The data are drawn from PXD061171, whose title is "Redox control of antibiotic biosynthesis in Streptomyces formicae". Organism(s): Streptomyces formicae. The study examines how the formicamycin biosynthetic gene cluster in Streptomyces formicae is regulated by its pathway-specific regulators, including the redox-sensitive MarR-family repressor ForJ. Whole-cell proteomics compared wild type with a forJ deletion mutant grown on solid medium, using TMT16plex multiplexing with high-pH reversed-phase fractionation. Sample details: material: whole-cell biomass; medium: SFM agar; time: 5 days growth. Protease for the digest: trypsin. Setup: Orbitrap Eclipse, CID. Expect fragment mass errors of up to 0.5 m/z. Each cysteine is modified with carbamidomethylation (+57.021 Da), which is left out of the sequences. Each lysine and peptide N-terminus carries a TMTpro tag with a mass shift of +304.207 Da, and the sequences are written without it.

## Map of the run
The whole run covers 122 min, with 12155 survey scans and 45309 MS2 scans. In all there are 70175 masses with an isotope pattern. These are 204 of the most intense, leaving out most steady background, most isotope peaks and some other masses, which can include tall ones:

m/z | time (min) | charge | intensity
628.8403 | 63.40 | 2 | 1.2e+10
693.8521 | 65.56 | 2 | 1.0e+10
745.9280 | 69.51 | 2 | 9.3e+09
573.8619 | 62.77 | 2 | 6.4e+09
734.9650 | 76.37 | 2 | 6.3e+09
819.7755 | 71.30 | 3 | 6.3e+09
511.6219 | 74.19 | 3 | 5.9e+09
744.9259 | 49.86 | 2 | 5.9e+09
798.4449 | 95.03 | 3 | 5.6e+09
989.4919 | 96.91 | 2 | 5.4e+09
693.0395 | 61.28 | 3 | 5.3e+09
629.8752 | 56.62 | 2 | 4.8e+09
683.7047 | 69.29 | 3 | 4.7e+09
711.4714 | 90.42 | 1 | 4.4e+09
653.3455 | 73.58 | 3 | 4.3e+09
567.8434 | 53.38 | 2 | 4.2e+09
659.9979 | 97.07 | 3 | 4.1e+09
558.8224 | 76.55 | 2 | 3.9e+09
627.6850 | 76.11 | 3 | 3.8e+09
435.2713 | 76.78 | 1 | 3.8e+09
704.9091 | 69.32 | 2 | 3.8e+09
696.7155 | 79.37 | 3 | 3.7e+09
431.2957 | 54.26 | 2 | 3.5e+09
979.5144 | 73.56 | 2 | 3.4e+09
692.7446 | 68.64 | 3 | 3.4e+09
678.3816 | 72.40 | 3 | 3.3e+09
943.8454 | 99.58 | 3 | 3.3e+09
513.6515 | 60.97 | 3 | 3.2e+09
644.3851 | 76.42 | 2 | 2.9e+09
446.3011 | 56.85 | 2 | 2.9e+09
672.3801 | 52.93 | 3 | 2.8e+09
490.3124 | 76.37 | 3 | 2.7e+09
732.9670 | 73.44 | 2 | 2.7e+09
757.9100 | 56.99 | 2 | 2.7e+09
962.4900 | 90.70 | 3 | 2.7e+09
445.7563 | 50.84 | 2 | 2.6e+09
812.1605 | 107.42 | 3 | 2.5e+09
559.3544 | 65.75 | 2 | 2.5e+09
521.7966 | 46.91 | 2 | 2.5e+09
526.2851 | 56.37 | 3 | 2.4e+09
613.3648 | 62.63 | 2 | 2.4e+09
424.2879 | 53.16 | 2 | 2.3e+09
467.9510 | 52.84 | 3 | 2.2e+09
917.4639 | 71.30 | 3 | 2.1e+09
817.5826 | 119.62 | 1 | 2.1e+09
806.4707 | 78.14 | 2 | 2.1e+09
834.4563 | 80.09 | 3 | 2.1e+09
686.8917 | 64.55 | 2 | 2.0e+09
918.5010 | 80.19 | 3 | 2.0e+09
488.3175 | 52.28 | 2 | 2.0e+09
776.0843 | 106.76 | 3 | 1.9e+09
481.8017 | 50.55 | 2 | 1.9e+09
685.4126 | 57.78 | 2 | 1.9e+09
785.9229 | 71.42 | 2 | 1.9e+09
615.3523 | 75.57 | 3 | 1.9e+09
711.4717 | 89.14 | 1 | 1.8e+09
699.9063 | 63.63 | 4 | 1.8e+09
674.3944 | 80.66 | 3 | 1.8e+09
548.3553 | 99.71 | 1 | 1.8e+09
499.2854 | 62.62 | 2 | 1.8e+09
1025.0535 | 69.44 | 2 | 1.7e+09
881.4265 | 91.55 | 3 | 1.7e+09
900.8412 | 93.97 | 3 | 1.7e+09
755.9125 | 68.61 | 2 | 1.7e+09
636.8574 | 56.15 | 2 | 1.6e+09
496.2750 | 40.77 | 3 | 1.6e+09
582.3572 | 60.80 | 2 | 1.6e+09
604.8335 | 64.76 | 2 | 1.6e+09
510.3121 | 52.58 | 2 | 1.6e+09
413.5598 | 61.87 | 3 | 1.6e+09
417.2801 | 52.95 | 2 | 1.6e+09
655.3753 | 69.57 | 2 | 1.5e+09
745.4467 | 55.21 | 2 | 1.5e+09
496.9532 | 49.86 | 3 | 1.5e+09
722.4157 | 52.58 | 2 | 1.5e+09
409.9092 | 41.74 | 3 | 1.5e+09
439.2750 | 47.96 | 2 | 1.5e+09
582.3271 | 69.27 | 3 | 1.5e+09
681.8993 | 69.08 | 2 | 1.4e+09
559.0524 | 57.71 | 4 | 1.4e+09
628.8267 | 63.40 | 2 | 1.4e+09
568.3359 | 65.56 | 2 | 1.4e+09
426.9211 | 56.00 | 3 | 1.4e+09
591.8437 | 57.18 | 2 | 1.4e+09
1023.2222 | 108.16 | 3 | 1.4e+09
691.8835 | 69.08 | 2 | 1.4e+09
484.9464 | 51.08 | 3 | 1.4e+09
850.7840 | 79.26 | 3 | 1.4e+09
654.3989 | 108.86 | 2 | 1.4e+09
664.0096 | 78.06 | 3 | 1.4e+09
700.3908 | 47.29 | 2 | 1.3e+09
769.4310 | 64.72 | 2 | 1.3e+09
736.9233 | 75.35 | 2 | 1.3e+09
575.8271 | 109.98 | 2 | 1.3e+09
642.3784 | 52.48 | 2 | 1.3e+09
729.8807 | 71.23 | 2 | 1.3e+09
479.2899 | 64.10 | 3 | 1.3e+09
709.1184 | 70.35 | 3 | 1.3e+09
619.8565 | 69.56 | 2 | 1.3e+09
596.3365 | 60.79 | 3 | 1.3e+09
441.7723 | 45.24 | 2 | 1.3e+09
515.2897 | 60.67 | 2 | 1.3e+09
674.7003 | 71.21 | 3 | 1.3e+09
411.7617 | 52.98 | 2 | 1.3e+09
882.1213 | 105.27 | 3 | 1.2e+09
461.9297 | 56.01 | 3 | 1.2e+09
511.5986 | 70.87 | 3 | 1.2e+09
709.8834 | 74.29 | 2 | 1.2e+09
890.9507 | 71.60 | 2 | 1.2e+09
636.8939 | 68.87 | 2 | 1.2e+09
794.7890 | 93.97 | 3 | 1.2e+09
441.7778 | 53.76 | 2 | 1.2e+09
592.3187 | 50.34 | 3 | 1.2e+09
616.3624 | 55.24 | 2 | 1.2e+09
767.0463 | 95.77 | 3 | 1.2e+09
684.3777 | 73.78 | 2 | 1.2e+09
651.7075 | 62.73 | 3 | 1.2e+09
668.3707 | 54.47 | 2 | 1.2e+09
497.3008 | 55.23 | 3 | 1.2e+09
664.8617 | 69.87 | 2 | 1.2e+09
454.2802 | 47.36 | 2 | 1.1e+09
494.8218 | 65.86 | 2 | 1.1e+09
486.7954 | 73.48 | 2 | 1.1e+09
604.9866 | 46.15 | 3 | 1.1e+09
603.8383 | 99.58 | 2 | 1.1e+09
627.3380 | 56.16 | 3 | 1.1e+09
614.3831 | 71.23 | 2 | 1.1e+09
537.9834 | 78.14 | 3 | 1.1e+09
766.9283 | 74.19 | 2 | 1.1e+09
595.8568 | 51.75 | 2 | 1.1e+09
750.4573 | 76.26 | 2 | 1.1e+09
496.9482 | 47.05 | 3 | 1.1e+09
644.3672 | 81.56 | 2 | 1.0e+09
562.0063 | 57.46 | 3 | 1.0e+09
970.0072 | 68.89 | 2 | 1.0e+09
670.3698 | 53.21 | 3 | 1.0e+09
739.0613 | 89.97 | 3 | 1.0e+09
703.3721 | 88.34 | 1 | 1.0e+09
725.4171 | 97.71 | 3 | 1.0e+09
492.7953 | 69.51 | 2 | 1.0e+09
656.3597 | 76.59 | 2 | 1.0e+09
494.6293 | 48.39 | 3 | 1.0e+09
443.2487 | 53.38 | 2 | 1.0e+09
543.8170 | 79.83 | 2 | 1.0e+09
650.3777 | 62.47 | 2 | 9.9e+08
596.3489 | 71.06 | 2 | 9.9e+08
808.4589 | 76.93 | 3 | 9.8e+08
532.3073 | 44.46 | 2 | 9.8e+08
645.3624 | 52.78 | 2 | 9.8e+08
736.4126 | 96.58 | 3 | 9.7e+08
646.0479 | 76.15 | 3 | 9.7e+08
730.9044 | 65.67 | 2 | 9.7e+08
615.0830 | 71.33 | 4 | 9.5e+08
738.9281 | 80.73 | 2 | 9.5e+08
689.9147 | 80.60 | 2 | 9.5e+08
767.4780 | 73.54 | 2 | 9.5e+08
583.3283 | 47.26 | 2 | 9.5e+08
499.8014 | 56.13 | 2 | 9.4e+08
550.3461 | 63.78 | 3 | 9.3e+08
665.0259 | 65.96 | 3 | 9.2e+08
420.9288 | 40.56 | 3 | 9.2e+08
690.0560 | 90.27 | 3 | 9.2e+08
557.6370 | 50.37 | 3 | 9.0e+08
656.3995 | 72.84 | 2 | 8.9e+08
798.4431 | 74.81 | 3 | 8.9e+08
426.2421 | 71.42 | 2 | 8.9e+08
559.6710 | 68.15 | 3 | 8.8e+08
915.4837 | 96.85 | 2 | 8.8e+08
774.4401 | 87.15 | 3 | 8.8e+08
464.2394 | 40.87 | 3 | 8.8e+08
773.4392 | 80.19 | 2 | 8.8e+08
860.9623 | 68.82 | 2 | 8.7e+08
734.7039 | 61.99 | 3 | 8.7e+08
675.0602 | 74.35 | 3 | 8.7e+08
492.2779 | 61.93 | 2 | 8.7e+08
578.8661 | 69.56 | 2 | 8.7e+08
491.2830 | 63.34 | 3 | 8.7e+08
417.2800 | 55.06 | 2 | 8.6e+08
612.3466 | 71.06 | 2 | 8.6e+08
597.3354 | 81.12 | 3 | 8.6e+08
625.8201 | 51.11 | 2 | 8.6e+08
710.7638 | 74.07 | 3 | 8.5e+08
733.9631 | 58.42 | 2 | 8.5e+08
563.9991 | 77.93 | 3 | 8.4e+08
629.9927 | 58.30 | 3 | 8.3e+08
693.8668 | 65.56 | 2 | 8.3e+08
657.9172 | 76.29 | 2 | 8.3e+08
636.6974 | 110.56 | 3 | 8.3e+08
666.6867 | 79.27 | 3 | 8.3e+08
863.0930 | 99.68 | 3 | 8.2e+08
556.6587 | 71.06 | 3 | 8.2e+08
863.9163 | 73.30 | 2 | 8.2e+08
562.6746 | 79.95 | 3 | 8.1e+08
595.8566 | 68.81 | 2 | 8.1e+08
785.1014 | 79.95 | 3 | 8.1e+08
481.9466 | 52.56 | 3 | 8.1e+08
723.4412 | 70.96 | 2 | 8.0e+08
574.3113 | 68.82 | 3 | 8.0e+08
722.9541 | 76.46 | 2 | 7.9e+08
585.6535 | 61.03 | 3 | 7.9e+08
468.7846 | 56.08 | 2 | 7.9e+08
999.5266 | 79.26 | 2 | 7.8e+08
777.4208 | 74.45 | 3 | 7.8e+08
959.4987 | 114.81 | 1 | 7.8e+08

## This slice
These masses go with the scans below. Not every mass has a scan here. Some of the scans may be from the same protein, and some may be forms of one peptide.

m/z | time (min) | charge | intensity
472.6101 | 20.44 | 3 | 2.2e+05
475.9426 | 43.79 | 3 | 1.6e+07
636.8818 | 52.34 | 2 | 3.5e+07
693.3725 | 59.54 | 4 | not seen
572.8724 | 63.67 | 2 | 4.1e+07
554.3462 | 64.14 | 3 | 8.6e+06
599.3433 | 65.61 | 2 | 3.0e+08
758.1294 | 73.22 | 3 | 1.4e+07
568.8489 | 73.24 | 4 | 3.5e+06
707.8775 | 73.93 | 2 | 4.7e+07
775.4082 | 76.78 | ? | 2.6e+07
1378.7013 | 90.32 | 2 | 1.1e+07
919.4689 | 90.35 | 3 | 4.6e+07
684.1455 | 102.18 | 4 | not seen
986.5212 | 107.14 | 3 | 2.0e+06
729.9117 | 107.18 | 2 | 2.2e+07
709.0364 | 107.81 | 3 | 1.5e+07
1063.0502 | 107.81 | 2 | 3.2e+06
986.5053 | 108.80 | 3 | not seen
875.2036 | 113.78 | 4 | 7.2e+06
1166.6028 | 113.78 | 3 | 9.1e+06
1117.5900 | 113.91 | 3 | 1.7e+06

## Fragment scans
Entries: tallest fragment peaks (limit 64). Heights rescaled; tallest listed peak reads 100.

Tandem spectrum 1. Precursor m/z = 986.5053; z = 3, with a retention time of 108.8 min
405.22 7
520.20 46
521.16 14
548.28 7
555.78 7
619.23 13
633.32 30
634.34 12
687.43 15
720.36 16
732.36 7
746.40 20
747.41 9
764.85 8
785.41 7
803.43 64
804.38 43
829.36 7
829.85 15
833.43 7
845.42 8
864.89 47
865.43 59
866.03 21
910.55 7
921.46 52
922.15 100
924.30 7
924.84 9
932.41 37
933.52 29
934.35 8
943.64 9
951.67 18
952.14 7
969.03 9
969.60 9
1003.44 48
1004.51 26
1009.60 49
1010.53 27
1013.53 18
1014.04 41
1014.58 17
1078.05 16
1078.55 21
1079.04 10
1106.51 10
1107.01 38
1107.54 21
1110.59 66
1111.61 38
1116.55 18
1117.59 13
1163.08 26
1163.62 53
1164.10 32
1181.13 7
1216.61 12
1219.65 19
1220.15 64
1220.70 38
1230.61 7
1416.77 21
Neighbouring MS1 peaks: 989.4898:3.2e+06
Best candidate: VDYLDVTPSYAEALIAEGLLDDDR
Match confidence: high, 99%
Runners-up: -
Peaks accounted for:
405.22  y3
520.20  y4
633.32  y5
746.40  y6
803.43  y7
932.41  y8
1003.44  y9
1116.55  y10
924.84  y17^2+
910.55  b5
1009.60  b6
1110.59  b7
555.78  b7^2+
764.85  b11^2+
829.85  b12^2+
865.43  b13^2+
921.46  b14^2+
1013.53  b16^2+
1078.55  b17^2+
1107.01  b18^2+
1163.08  b19^2+
1219.65  b20^2+
785.41  y7-18
969.03  b15-18^2+
521.16  y4 isotope
634.34  y5 isotope
747.41  y6 isotope
1004.51  y9 isotope
1010.53  b6 isotope
1111.61  b7 isotope
1117.59  y10 isotope

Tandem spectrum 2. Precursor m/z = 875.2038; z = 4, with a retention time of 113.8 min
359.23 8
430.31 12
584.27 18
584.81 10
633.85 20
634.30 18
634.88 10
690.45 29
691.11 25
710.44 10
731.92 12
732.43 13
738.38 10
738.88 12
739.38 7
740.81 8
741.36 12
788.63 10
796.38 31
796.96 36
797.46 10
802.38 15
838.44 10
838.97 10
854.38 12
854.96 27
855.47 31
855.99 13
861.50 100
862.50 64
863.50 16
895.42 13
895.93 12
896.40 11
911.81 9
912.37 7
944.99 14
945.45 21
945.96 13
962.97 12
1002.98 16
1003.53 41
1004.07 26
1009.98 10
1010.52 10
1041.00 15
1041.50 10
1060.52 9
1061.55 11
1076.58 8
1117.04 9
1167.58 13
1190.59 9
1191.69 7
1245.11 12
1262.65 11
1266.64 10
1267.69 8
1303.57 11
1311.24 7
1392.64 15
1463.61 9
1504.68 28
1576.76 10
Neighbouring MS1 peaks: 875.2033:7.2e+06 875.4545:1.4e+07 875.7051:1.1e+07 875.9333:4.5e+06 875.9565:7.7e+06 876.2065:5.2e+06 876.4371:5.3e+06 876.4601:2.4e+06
Best candidate: M(ox)ATDDVDVVITEVGGTVGDIESLPFLETVR
Match confidence: fairly high, 90%
Runners-up: -
Peaks accounted for:
861.50  y7
1061.55  y9
1190.59  y10
1303.57  y11
738.38  y13^2+
838.44  y15^2+
895.42  y17^2+
945.45  y18^2+
1009.98  y19^2+
1060.52  y20^2+
1117.04  y21^2+
854.38  b5
1167.58  b8
1266.64  b9
740.81  b11^2+
911.81  b15^2+
962.97  b16^2+
1041.00  b18^2+
1262.65  b22^2+
1002.98  b17-18^2+
862.50  y7 isotope
1191.69  y10 isotope
1267.69  b9 isotope

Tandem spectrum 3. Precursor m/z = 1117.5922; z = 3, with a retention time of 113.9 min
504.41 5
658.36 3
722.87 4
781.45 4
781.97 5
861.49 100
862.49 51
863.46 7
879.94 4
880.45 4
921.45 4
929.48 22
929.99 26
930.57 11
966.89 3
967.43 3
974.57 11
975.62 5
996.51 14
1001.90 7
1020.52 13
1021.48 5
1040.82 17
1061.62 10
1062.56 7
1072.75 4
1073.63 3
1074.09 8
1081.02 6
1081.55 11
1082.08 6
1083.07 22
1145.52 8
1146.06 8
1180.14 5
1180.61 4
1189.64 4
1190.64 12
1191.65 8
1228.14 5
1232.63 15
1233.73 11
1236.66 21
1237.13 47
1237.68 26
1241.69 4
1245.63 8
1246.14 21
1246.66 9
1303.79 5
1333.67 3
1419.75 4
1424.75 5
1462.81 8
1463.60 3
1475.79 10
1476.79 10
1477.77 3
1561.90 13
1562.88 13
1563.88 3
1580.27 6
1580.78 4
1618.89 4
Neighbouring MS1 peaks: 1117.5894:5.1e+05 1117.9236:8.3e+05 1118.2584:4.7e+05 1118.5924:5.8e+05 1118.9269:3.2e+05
Relative to scan 2, this peptide measures about 147.03 Da lighter. Shared peaks include scan 2's y7, y9, y10 and y11. Moved by the same mass: scan 2's b8 to 1020.52 (b7 here).
Best candidate: ATDDVDVVITEVGGTVGDIESLPFLETVR
Match confidence: high, 99%
Runners-up: -
Peaks accounted for:
504.41  y4
861.49  y7
974.57  y8
1061.62  y9
1190.64  y10
1303.79  y11
1475.79  y13
921.45  b6
1020.52  b7
1232.63  b9
1333.67  b10
1462.81  b11
1561.90  b12
1618.89  b13
1081.55  b19^2+
1145.52  b20^2+
1246.14  b22^2+
879.94  b15-18^2+
929.48  b16-18^2+
1180.14  b21-18^2+
1237.13  b22-18^2+
862.49  y7 isotope
975.62  y8 isotope
1021.48  b7 isotope
1062.56  y9 isotope
1191.65  y10 isotope
1233.73  b9 isotope
1476.79  y13 isotope
1562.88  b12 isotope

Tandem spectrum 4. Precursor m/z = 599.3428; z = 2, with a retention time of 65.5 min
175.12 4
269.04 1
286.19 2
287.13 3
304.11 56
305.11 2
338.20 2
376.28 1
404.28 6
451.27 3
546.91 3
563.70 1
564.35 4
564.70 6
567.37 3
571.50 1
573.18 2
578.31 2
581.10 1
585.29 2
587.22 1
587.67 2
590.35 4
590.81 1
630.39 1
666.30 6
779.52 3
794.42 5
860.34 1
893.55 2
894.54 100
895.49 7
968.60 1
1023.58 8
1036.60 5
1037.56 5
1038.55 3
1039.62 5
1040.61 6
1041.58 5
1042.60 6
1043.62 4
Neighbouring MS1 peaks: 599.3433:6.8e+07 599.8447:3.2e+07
Best candidate: VYVLDER
Match confidence: high, 99%
Runners-up: -
Peaks accounted for:
175.12  y1
304.11  y2
794.42  y6
404.28  b1
567.37  b2
666.30  b3
779.52  b4
894.54  b5
1023.58  b6
286.19  y2-18
287.13  y2-17
376.28  a1
590.35  prec-18^2+
895.49  b5 isotope

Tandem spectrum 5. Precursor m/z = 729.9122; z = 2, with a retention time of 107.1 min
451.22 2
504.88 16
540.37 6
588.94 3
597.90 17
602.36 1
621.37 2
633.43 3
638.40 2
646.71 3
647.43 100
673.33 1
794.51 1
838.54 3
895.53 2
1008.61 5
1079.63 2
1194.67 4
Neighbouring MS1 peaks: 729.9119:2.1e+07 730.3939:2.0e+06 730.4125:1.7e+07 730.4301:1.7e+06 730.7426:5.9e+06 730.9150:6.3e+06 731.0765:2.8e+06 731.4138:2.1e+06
Best candidate: FATTLGIADVF
Match confidence: high, 99%
Runners-up: -
Peaks accounted for:
451.22  y4
621.37  y6
838.54  b5
895.53  b6
1008.61  b7
1079.63  b8
1194.67  b9

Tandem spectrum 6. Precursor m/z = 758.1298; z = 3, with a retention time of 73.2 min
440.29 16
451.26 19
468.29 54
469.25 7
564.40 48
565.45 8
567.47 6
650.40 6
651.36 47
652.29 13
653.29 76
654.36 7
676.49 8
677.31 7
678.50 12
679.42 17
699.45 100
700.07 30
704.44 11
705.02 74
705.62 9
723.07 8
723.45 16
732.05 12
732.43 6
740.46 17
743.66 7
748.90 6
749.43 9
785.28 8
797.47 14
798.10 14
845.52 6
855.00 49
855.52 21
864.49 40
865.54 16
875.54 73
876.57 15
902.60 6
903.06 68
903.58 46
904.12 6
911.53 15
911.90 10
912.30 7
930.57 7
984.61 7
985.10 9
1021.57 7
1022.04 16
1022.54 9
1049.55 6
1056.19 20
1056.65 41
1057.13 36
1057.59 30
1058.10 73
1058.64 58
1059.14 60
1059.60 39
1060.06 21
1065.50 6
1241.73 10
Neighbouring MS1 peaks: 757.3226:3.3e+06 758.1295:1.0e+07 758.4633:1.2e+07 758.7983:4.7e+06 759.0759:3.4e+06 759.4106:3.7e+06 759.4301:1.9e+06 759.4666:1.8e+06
Best candidate: YPLADTKPVDIK
Match confidence: high, 99%
Runners-up: -
Peaks accounted for:
451.26  y1
564.40  y2
679.42  y3
875.54  y5
705.02  y7^2+
798.10  y9^2+
903.06  y11^2+
468.29  b1
678.50  b3
749.43  b4
864.49  b5
699.45  b7^2+
797.47  b9^2+
911.53  b11^2+
845.52  y10-18^2+
902.60  b11-18^2+
440.29  a1
650.40  a3
855.00  b10^2+ or y10^2+
469.25  b1 isotope
865.54  b5 isotope
876.57  y5 isotope

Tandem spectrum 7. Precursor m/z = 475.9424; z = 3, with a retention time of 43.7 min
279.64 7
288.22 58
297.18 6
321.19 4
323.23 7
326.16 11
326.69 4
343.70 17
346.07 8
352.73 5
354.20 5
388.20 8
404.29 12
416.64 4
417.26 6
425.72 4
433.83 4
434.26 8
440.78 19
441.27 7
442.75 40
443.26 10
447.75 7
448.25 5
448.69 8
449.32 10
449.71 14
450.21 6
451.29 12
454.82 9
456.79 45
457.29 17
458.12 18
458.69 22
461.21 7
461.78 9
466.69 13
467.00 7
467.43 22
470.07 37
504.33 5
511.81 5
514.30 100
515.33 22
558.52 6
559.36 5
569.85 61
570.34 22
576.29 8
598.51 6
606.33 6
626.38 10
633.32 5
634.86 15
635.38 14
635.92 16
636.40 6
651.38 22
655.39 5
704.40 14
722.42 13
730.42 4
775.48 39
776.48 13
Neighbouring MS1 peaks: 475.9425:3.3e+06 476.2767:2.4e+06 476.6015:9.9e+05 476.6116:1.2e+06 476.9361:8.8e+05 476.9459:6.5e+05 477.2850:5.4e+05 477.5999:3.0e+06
Best candidate: VATQAHPELR
Match confidence: high, 99%
Runners-up: -
Peaks accounted for:
288.22  y2
417.26  y3
514.30  y4
651.38  y5
326.16  y5^2+
722.42  y6
425.72  y7^2+
511.81  y9^2+
404.29  b1
576.29  b3
704.40  b4
775.48  b5
456.79  b6^2+
569.85  b8^2+
626.38  b9^2+
470.07  prec-18^3+
515.33  y4 isotope
776.48  b5 isotope

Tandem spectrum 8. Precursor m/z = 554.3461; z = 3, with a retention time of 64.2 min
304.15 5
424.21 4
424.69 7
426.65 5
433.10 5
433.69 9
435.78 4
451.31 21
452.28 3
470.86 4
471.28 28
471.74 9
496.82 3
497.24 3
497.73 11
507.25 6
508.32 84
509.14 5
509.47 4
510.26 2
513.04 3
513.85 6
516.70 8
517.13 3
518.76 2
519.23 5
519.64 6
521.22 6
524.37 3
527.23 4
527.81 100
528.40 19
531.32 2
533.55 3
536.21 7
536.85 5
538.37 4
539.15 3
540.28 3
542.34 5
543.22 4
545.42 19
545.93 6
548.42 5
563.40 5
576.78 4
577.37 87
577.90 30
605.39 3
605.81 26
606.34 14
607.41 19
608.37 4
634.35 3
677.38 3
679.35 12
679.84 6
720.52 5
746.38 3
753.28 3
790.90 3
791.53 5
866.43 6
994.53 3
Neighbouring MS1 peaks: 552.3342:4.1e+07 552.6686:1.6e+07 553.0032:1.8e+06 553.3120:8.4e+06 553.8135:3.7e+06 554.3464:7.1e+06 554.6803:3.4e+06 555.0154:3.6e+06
Best candidate: HEVTVALVGK
Match confidence: high, 99%
Runners-up: -
Peaks accounted for:
451.31  y1
508.32  y2
607.41  y3
720.52  y4
791.53  y5
545.93  y8^2+
471.28  b6^2+
527.81  b7^2+
577.37  b8^2+
605.81  b9^2+
452.28  y1 isotope
509.14  y2 isotope
608.37  y3 isotope

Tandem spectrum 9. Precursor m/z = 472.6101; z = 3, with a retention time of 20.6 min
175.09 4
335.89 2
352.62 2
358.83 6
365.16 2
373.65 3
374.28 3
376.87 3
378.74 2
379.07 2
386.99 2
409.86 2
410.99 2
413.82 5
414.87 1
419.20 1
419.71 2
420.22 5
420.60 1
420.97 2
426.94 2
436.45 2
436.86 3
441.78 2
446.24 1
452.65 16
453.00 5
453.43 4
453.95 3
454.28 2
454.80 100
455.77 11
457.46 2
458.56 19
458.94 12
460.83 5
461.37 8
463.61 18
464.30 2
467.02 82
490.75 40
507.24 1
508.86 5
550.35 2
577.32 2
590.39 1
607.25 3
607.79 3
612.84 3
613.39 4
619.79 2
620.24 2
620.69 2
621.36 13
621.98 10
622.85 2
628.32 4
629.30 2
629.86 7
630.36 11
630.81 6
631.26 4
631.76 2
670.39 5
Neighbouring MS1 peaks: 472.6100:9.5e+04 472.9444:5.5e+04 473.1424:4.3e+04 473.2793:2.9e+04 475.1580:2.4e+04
Best candidate: RERPQQAAR
Match confidence: fairly high, 95%
Runners-up: -
Peaks accounted for:
175.09  y1
670.39  y6
461.37  b1
621.36  b8^2+
467.02  prec-18^3+

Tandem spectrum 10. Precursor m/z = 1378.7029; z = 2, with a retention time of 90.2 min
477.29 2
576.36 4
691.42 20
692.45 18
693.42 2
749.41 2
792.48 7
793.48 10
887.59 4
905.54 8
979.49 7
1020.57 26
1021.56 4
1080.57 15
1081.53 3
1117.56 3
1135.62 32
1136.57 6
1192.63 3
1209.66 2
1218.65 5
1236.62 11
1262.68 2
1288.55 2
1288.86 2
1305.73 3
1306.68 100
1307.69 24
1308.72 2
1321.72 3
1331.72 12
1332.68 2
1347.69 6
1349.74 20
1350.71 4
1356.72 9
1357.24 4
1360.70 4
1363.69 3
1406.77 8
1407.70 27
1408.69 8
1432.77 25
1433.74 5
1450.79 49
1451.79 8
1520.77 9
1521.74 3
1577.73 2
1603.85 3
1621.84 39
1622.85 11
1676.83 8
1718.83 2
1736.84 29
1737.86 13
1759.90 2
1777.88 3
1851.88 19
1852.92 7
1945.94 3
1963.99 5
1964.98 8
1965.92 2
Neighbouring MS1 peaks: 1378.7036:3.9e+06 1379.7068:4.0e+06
Best candidate: ATVDTIDDTLTPETWTPYVTGR
Match confidence: high, 99%
Runners-up: -
Peaks accounted for:
793.48  y7
979.49  y8
1080.57  y9
1209.66  y10
1306.68  y11
1407.70  y12
1520.77  y13
1621.84  y14
1736.84  y15
1851.88  y16
1964.98  y17
477.29  b2
576.36  b3
691.42  b4
792.48  b5
905.54  b6
1020.57  b7
1135.62  b8
1236.62  b9
1349.74  b10
1450.79  b11
1676.83  b13
1777.88  b14
1963.99  b15
1192.63  y10-17
1603.85  y14-18
1718.83  y15-18
887.59  b6-18
1117.56  b8-18
1218.65  b9-18
1331.72  b10-18
1432.77  b11-18
1759.90  b14-18
1945.94  b15-18
1321.72  a10
1021.56  b7 isotope
1081.53  y9 isotope
1136.57  b8 isotope
1307.69  y11 isotope
1350.71  b10 isotope
1408.69  y12 isotope
1433.74  b11-18 isotope
1451.79  b11 isotope
1521.74  y13 isotope
1622.85  y14 isotope
1737.86  y15 isotope
1852.92  y16 isotope
1965.92  y17 isotope

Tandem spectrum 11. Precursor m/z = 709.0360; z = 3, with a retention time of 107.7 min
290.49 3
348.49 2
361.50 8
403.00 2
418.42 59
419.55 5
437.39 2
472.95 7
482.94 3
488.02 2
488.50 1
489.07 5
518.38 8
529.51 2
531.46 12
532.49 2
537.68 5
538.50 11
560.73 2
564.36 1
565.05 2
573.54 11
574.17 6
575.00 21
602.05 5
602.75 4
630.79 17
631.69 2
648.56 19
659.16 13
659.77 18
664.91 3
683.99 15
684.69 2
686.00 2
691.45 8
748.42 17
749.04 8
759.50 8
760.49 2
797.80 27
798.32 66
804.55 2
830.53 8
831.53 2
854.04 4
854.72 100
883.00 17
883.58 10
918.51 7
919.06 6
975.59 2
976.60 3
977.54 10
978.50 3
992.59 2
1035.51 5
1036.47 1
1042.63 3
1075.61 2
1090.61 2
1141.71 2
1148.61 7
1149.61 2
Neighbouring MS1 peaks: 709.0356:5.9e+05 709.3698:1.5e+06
Best candidate: EEQLCAIFAEVLGADR
Match confidence: high, 99%
Runners-up: -
Peaks accounted for:
361.50  y3
418.42  y4
531.46  y5
759.50  y7
830.53  y8
977.54  y9
691.45  b3
804.55  b4
1035.51  b6
518.38  b6^2+
1148.61  b7
575.00  b7^2+
648.56  b8^2+
683.99  b9^2+
748.42  b10^2+
798.32  b11^2+
854.72  b12^2+
883.00  b13^2+
918.51  b14^2+
419.55  y4 isotope
532.49  y5 isotope
760.49  y7 isotope
831.53  y8 isotope
978.50  y9 isotope
1036.47  b6 isotope
1149.61  b7 isotope

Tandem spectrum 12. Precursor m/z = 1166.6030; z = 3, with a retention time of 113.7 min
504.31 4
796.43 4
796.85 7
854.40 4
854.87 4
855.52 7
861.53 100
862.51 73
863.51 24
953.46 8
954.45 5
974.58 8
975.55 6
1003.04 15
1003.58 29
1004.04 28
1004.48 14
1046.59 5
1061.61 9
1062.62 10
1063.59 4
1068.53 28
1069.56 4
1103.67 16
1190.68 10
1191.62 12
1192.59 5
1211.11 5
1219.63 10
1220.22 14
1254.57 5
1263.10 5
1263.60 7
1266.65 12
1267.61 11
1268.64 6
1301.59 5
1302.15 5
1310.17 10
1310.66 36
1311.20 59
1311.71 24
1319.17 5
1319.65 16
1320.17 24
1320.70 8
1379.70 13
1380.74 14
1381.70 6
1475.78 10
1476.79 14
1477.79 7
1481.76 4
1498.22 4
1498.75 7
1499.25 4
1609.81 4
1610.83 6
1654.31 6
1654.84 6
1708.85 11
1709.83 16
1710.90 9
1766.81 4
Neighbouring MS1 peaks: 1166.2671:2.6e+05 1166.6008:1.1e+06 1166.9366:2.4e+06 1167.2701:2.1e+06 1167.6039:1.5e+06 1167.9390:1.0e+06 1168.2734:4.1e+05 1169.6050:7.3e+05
Same neutral mass as scan 2, in a different charge state and at about the same time. The peaks in common include that scan's b5, b9, y7, y9 and y10.
Best candidate: M(ox)ATDDVDVVITEVGGTVGDIESLPFLETVR
Match confidence: fairly high, 90%
Runners-up: -
Peaks accounted for:
504.31  y4
861.53  y7
974.58  y8
1061.61  y9
1190.68  y10
1475.78  y13
854.40  b5
953.46  b6
1068.53  b7
1266.65  b9
1379.70  b10
1609.81  b12
1708.85  b13
1319.65  b23^2+
1003.04  b17-18^2+
1310.17  b23-18^2+
954.45  b6 isotope
975.55  y8 isotope
1069.56  b7 isotope
1267.61  b9 isotope

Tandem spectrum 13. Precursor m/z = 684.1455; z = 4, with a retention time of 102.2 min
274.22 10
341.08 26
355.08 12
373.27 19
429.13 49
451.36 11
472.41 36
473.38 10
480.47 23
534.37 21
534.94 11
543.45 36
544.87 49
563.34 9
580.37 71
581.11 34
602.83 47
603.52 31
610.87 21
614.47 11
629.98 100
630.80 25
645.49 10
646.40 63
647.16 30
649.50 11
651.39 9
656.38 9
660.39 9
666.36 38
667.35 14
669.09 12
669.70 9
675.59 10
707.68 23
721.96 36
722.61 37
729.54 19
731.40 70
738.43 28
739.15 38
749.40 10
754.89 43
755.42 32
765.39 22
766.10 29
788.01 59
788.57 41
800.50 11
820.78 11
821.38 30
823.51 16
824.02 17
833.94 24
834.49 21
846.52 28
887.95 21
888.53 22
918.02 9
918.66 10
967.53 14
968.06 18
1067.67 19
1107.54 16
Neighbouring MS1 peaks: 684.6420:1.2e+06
Best candidate: IELGEIEAVLASHPAVADAAVVVR
Match confidence: high, 99%
Runners-up: -
Peaks accounted for:
274.22  y2
373.27  y3
472.41  y4
543.45  y5
614.47  y6
729.54  y7
800.50  y8
1067.67  y11
534.37  y11^2+
602.83  y12^2+
646.40  y13^2+
738.43  y15^2+
788.01  y16^2+
823.51  y17^2+
887.95  y18^2+
660.39  b3
846.52  b5
765.39  b12^2+
833.94  b13^2+
918.02  b15^2+
967.53  b16^2+
473.38  y4 isotope

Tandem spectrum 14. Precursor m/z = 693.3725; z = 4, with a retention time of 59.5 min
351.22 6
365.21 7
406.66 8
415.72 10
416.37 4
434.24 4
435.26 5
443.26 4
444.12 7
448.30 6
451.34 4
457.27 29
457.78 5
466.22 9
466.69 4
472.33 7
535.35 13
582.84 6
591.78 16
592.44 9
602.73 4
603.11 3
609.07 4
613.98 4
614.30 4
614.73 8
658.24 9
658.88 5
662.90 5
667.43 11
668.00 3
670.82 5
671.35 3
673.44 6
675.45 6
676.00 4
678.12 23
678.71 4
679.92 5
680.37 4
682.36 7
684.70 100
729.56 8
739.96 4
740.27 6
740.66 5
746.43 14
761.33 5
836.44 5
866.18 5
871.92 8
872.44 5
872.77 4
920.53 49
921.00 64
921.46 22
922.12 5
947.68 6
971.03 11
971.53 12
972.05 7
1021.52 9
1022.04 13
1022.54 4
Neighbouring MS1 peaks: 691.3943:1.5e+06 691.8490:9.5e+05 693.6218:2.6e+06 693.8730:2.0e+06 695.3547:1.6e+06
Best candidate: TEGHTTPATLAARPDATSTDALLR
Match confidence: high, 99%
Runners-up: -
Peaks accounted for:
472.33  y4
947.68  y9
871.92  y17^2+
920.53  y18^2+
971.03  y19^2+
1022.04  y20^2+
746.43  y22^3+
535.35  b2
592.44  b3
415.72  b5^2+
466.22  b6^2+

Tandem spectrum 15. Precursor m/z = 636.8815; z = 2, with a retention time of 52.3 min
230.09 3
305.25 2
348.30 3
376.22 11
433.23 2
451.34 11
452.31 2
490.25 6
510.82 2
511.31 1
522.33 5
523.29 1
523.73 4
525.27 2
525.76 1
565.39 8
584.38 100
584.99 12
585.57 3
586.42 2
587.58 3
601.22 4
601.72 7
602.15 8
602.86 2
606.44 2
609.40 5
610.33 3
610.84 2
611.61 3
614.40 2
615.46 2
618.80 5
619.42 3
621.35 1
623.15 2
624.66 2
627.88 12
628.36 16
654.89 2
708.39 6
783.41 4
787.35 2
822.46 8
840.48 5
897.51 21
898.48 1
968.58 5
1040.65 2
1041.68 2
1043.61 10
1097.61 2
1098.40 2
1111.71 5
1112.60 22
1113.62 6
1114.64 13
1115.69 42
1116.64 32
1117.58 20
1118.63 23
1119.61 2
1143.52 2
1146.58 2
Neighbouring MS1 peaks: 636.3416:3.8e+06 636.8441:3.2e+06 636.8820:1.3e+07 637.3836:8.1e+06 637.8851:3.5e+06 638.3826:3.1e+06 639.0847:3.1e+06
Best candidate: AGGFANK
Match confidence: high, 98%
Runners-up: -
Peaks accounted for:
451.34  y1
565.39  y2
783.41  y4
840.48  y5
897.51  y6
376.22  b1
433.23  b2
490.25  b3
708.39  b5
822.46  b6
348.30  a1
609.40  a4
627.88  prec-18^2+
452.31  y1 isotope
898.48  y6 isotope

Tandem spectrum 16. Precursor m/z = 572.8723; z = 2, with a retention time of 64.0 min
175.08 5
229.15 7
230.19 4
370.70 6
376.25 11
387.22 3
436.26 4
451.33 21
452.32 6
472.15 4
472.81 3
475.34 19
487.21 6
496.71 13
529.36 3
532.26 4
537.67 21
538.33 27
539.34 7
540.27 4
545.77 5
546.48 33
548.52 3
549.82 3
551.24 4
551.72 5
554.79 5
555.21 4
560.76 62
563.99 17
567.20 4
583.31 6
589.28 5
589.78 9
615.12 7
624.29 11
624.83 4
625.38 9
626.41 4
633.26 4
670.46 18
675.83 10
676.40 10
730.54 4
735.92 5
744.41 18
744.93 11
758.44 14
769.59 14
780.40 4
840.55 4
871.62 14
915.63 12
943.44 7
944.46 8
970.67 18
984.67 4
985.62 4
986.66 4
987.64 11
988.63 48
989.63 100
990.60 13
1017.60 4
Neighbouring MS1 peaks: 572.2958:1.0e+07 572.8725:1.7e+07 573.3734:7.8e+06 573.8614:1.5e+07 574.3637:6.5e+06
Best candidate: AVPSVIVR
Match confidence: fairly high, 90%
Runners-up: -
Peaks accounted for:
175.08  y1
387.22  y3
670.46  y6
769.59  y7
376.25  b1
475.34  b2
758.44  b5
871.62  b6
970.67  b7
730.54  a5
563.99  prec-18^2+

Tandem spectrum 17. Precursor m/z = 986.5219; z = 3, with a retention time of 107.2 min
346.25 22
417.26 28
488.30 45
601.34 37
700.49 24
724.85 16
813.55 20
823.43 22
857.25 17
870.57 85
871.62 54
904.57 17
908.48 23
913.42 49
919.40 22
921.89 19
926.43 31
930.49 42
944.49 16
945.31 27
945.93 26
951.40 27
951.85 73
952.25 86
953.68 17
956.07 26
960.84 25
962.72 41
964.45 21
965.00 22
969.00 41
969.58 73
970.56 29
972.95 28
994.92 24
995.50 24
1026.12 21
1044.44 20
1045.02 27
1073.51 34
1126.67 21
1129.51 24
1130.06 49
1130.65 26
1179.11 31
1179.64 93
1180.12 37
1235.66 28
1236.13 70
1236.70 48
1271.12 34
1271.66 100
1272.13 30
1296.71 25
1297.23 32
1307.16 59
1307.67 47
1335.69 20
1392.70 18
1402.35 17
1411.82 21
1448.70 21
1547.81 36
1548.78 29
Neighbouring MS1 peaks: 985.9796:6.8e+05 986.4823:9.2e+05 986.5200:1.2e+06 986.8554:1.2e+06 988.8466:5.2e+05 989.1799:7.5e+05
Best candidate: ETNGPGTDTDGVVGLDGVVGLVLAAGGGR
Match confidence: fairly high, 90%
Runners-up: -
Peaks accounted for:
346.25  y4
417.26  y5
488.30  y6
601.34  y7
700.49  y8
813.55  y9
870.57  y10
969.58  y11
1126.67  y25^2+
1448.70  b12
724.85  b12^2+
1547.81  b13
945.93  b17^2+
994.92  b18^2+
1045.02  b19^2+
1073.51  b20^2+
1130.06  b21^2+
1179.11  b22^2+
1236.13  b23^2+
1271.66  b24^2+
1307.16  b25^2+
1335.69  b26^2+
944.49  b7-17
871.62  y10 isotope
970.56  y11 isotope
1548.78  b13 isotope

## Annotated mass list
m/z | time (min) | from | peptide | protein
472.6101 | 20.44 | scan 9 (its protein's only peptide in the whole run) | RERPQQAAR | FHA domain-containing protein (A0A291QBE0) (rests on one peptide)
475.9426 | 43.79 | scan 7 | VATQAHPELR | pyrG
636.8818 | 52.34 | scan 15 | AGGFANK | pyrG
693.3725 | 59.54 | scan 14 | TEGHTTPATLAARPDATSTDALLR | Siderophore biosynthesis non-ribosomal peptide synthetase modules (A0A291Q9R1)
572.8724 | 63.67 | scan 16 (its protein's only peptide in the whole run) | AVPSVIVR | O-methyltransferase (A0A291QN97) (rests on one peptide)
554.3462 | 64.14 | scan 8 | HEVTVALVGK | pyrG
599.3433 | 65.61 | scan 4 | VYVLDER | Siderophore biosynthesis non-ribosomal peptide synthetase modules (A0A291Q9R1)
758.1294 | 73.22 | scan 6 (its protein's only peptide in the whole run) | YPLADTKPVDIK | Putative membrane protein (A0A291Q6C3) (rests on one peptide)
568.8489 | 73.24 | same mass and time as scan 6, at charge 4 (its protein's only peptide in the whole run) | YPLADTKPVDIK | Putative membrane protein (A0A291Q6C3) (rests on one peptide)
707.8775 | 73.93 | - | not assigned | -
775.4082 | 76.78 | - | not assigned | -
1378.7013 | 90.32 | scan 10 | ATVDTIDDTLTPETWTPYVTGR | Siderophore biosynthesis non-ribosomal peptide synthetase modules (A0A291Q9R1)
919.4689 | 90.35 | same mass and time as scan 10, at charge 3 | ATVDTIDDTLTPETWTPYVTGR | Siderophore biosynthesis non-ribosomal peptide synthetase modules (A0A291Q9R1)
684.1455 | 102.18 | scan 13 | IELGEIEAVLASHPAVADAAVVVR | Siderophore biosynthesis non-ribosomal peptide synthetase modules (A0A291Q9R1)
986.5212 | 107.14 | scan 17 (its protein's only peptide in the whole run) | ETNGPGTDTDGVVGLDGVVGLVLAAGGGR | CTP:molybdopterin cytidylyltransferase (A0A291QJ78) (rests on one peptide)
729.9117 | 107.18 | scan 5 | FATTLGIADVF | Siderophore biosynthesis non-ribosomal peptide synthetase modules (A0A291Q9R1)
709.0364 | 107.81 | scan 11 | EEQLCAIFAEVLGADR | Siderophore biosynthesis non-ribosomal peptide synthetase modules (A0A291Q9R1)
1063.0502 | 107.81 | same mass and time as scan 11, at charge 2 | EEQLCAIFAEVLGADR | Siderophore biosynthesis non-ribosomal peptide synthetase modules (A0A291Q9R1)
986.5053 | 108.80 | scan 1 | VDYLDVTPSYAEALIAEGLLDDDR | Siderophore biosynthesis non-ribosomal peptide synthetase modules (A0A291Q9R1)
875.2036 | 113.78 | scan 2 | M(ox)ATDDVDVVITEVGGTVGDIESLPFLETVR | pyrG
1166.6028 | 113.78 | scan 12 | M(ox)ATDDVDVVITEVGGTVGDIESLPFLETVR | pyrG
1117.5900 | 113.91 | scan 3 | ATDDVDVVITEVGGTVGDIESLPFLETVR | pyrG

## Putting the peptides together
- Scans 1, 4, 5, 10, 11, 13 and 14: 7 peptides of Siderophore biosynthesis non-ribosomal peptide synthetase modules (KY5_3423, A0A291Q9R1). These scans cover residues 208-231, 706-729, 1034-1044, 1883-1889, 1971-1994, 2073-2088 and 2359-2380 of its 2423 residues.
- Scans 2, 3, 7, 8, 12 and 15: 5 peptides of CTP synthase (pyrG, A0A291Q5H8). These scans cover residues 141-170, 300-309, 326-332 and 522-531 of its 559 residues.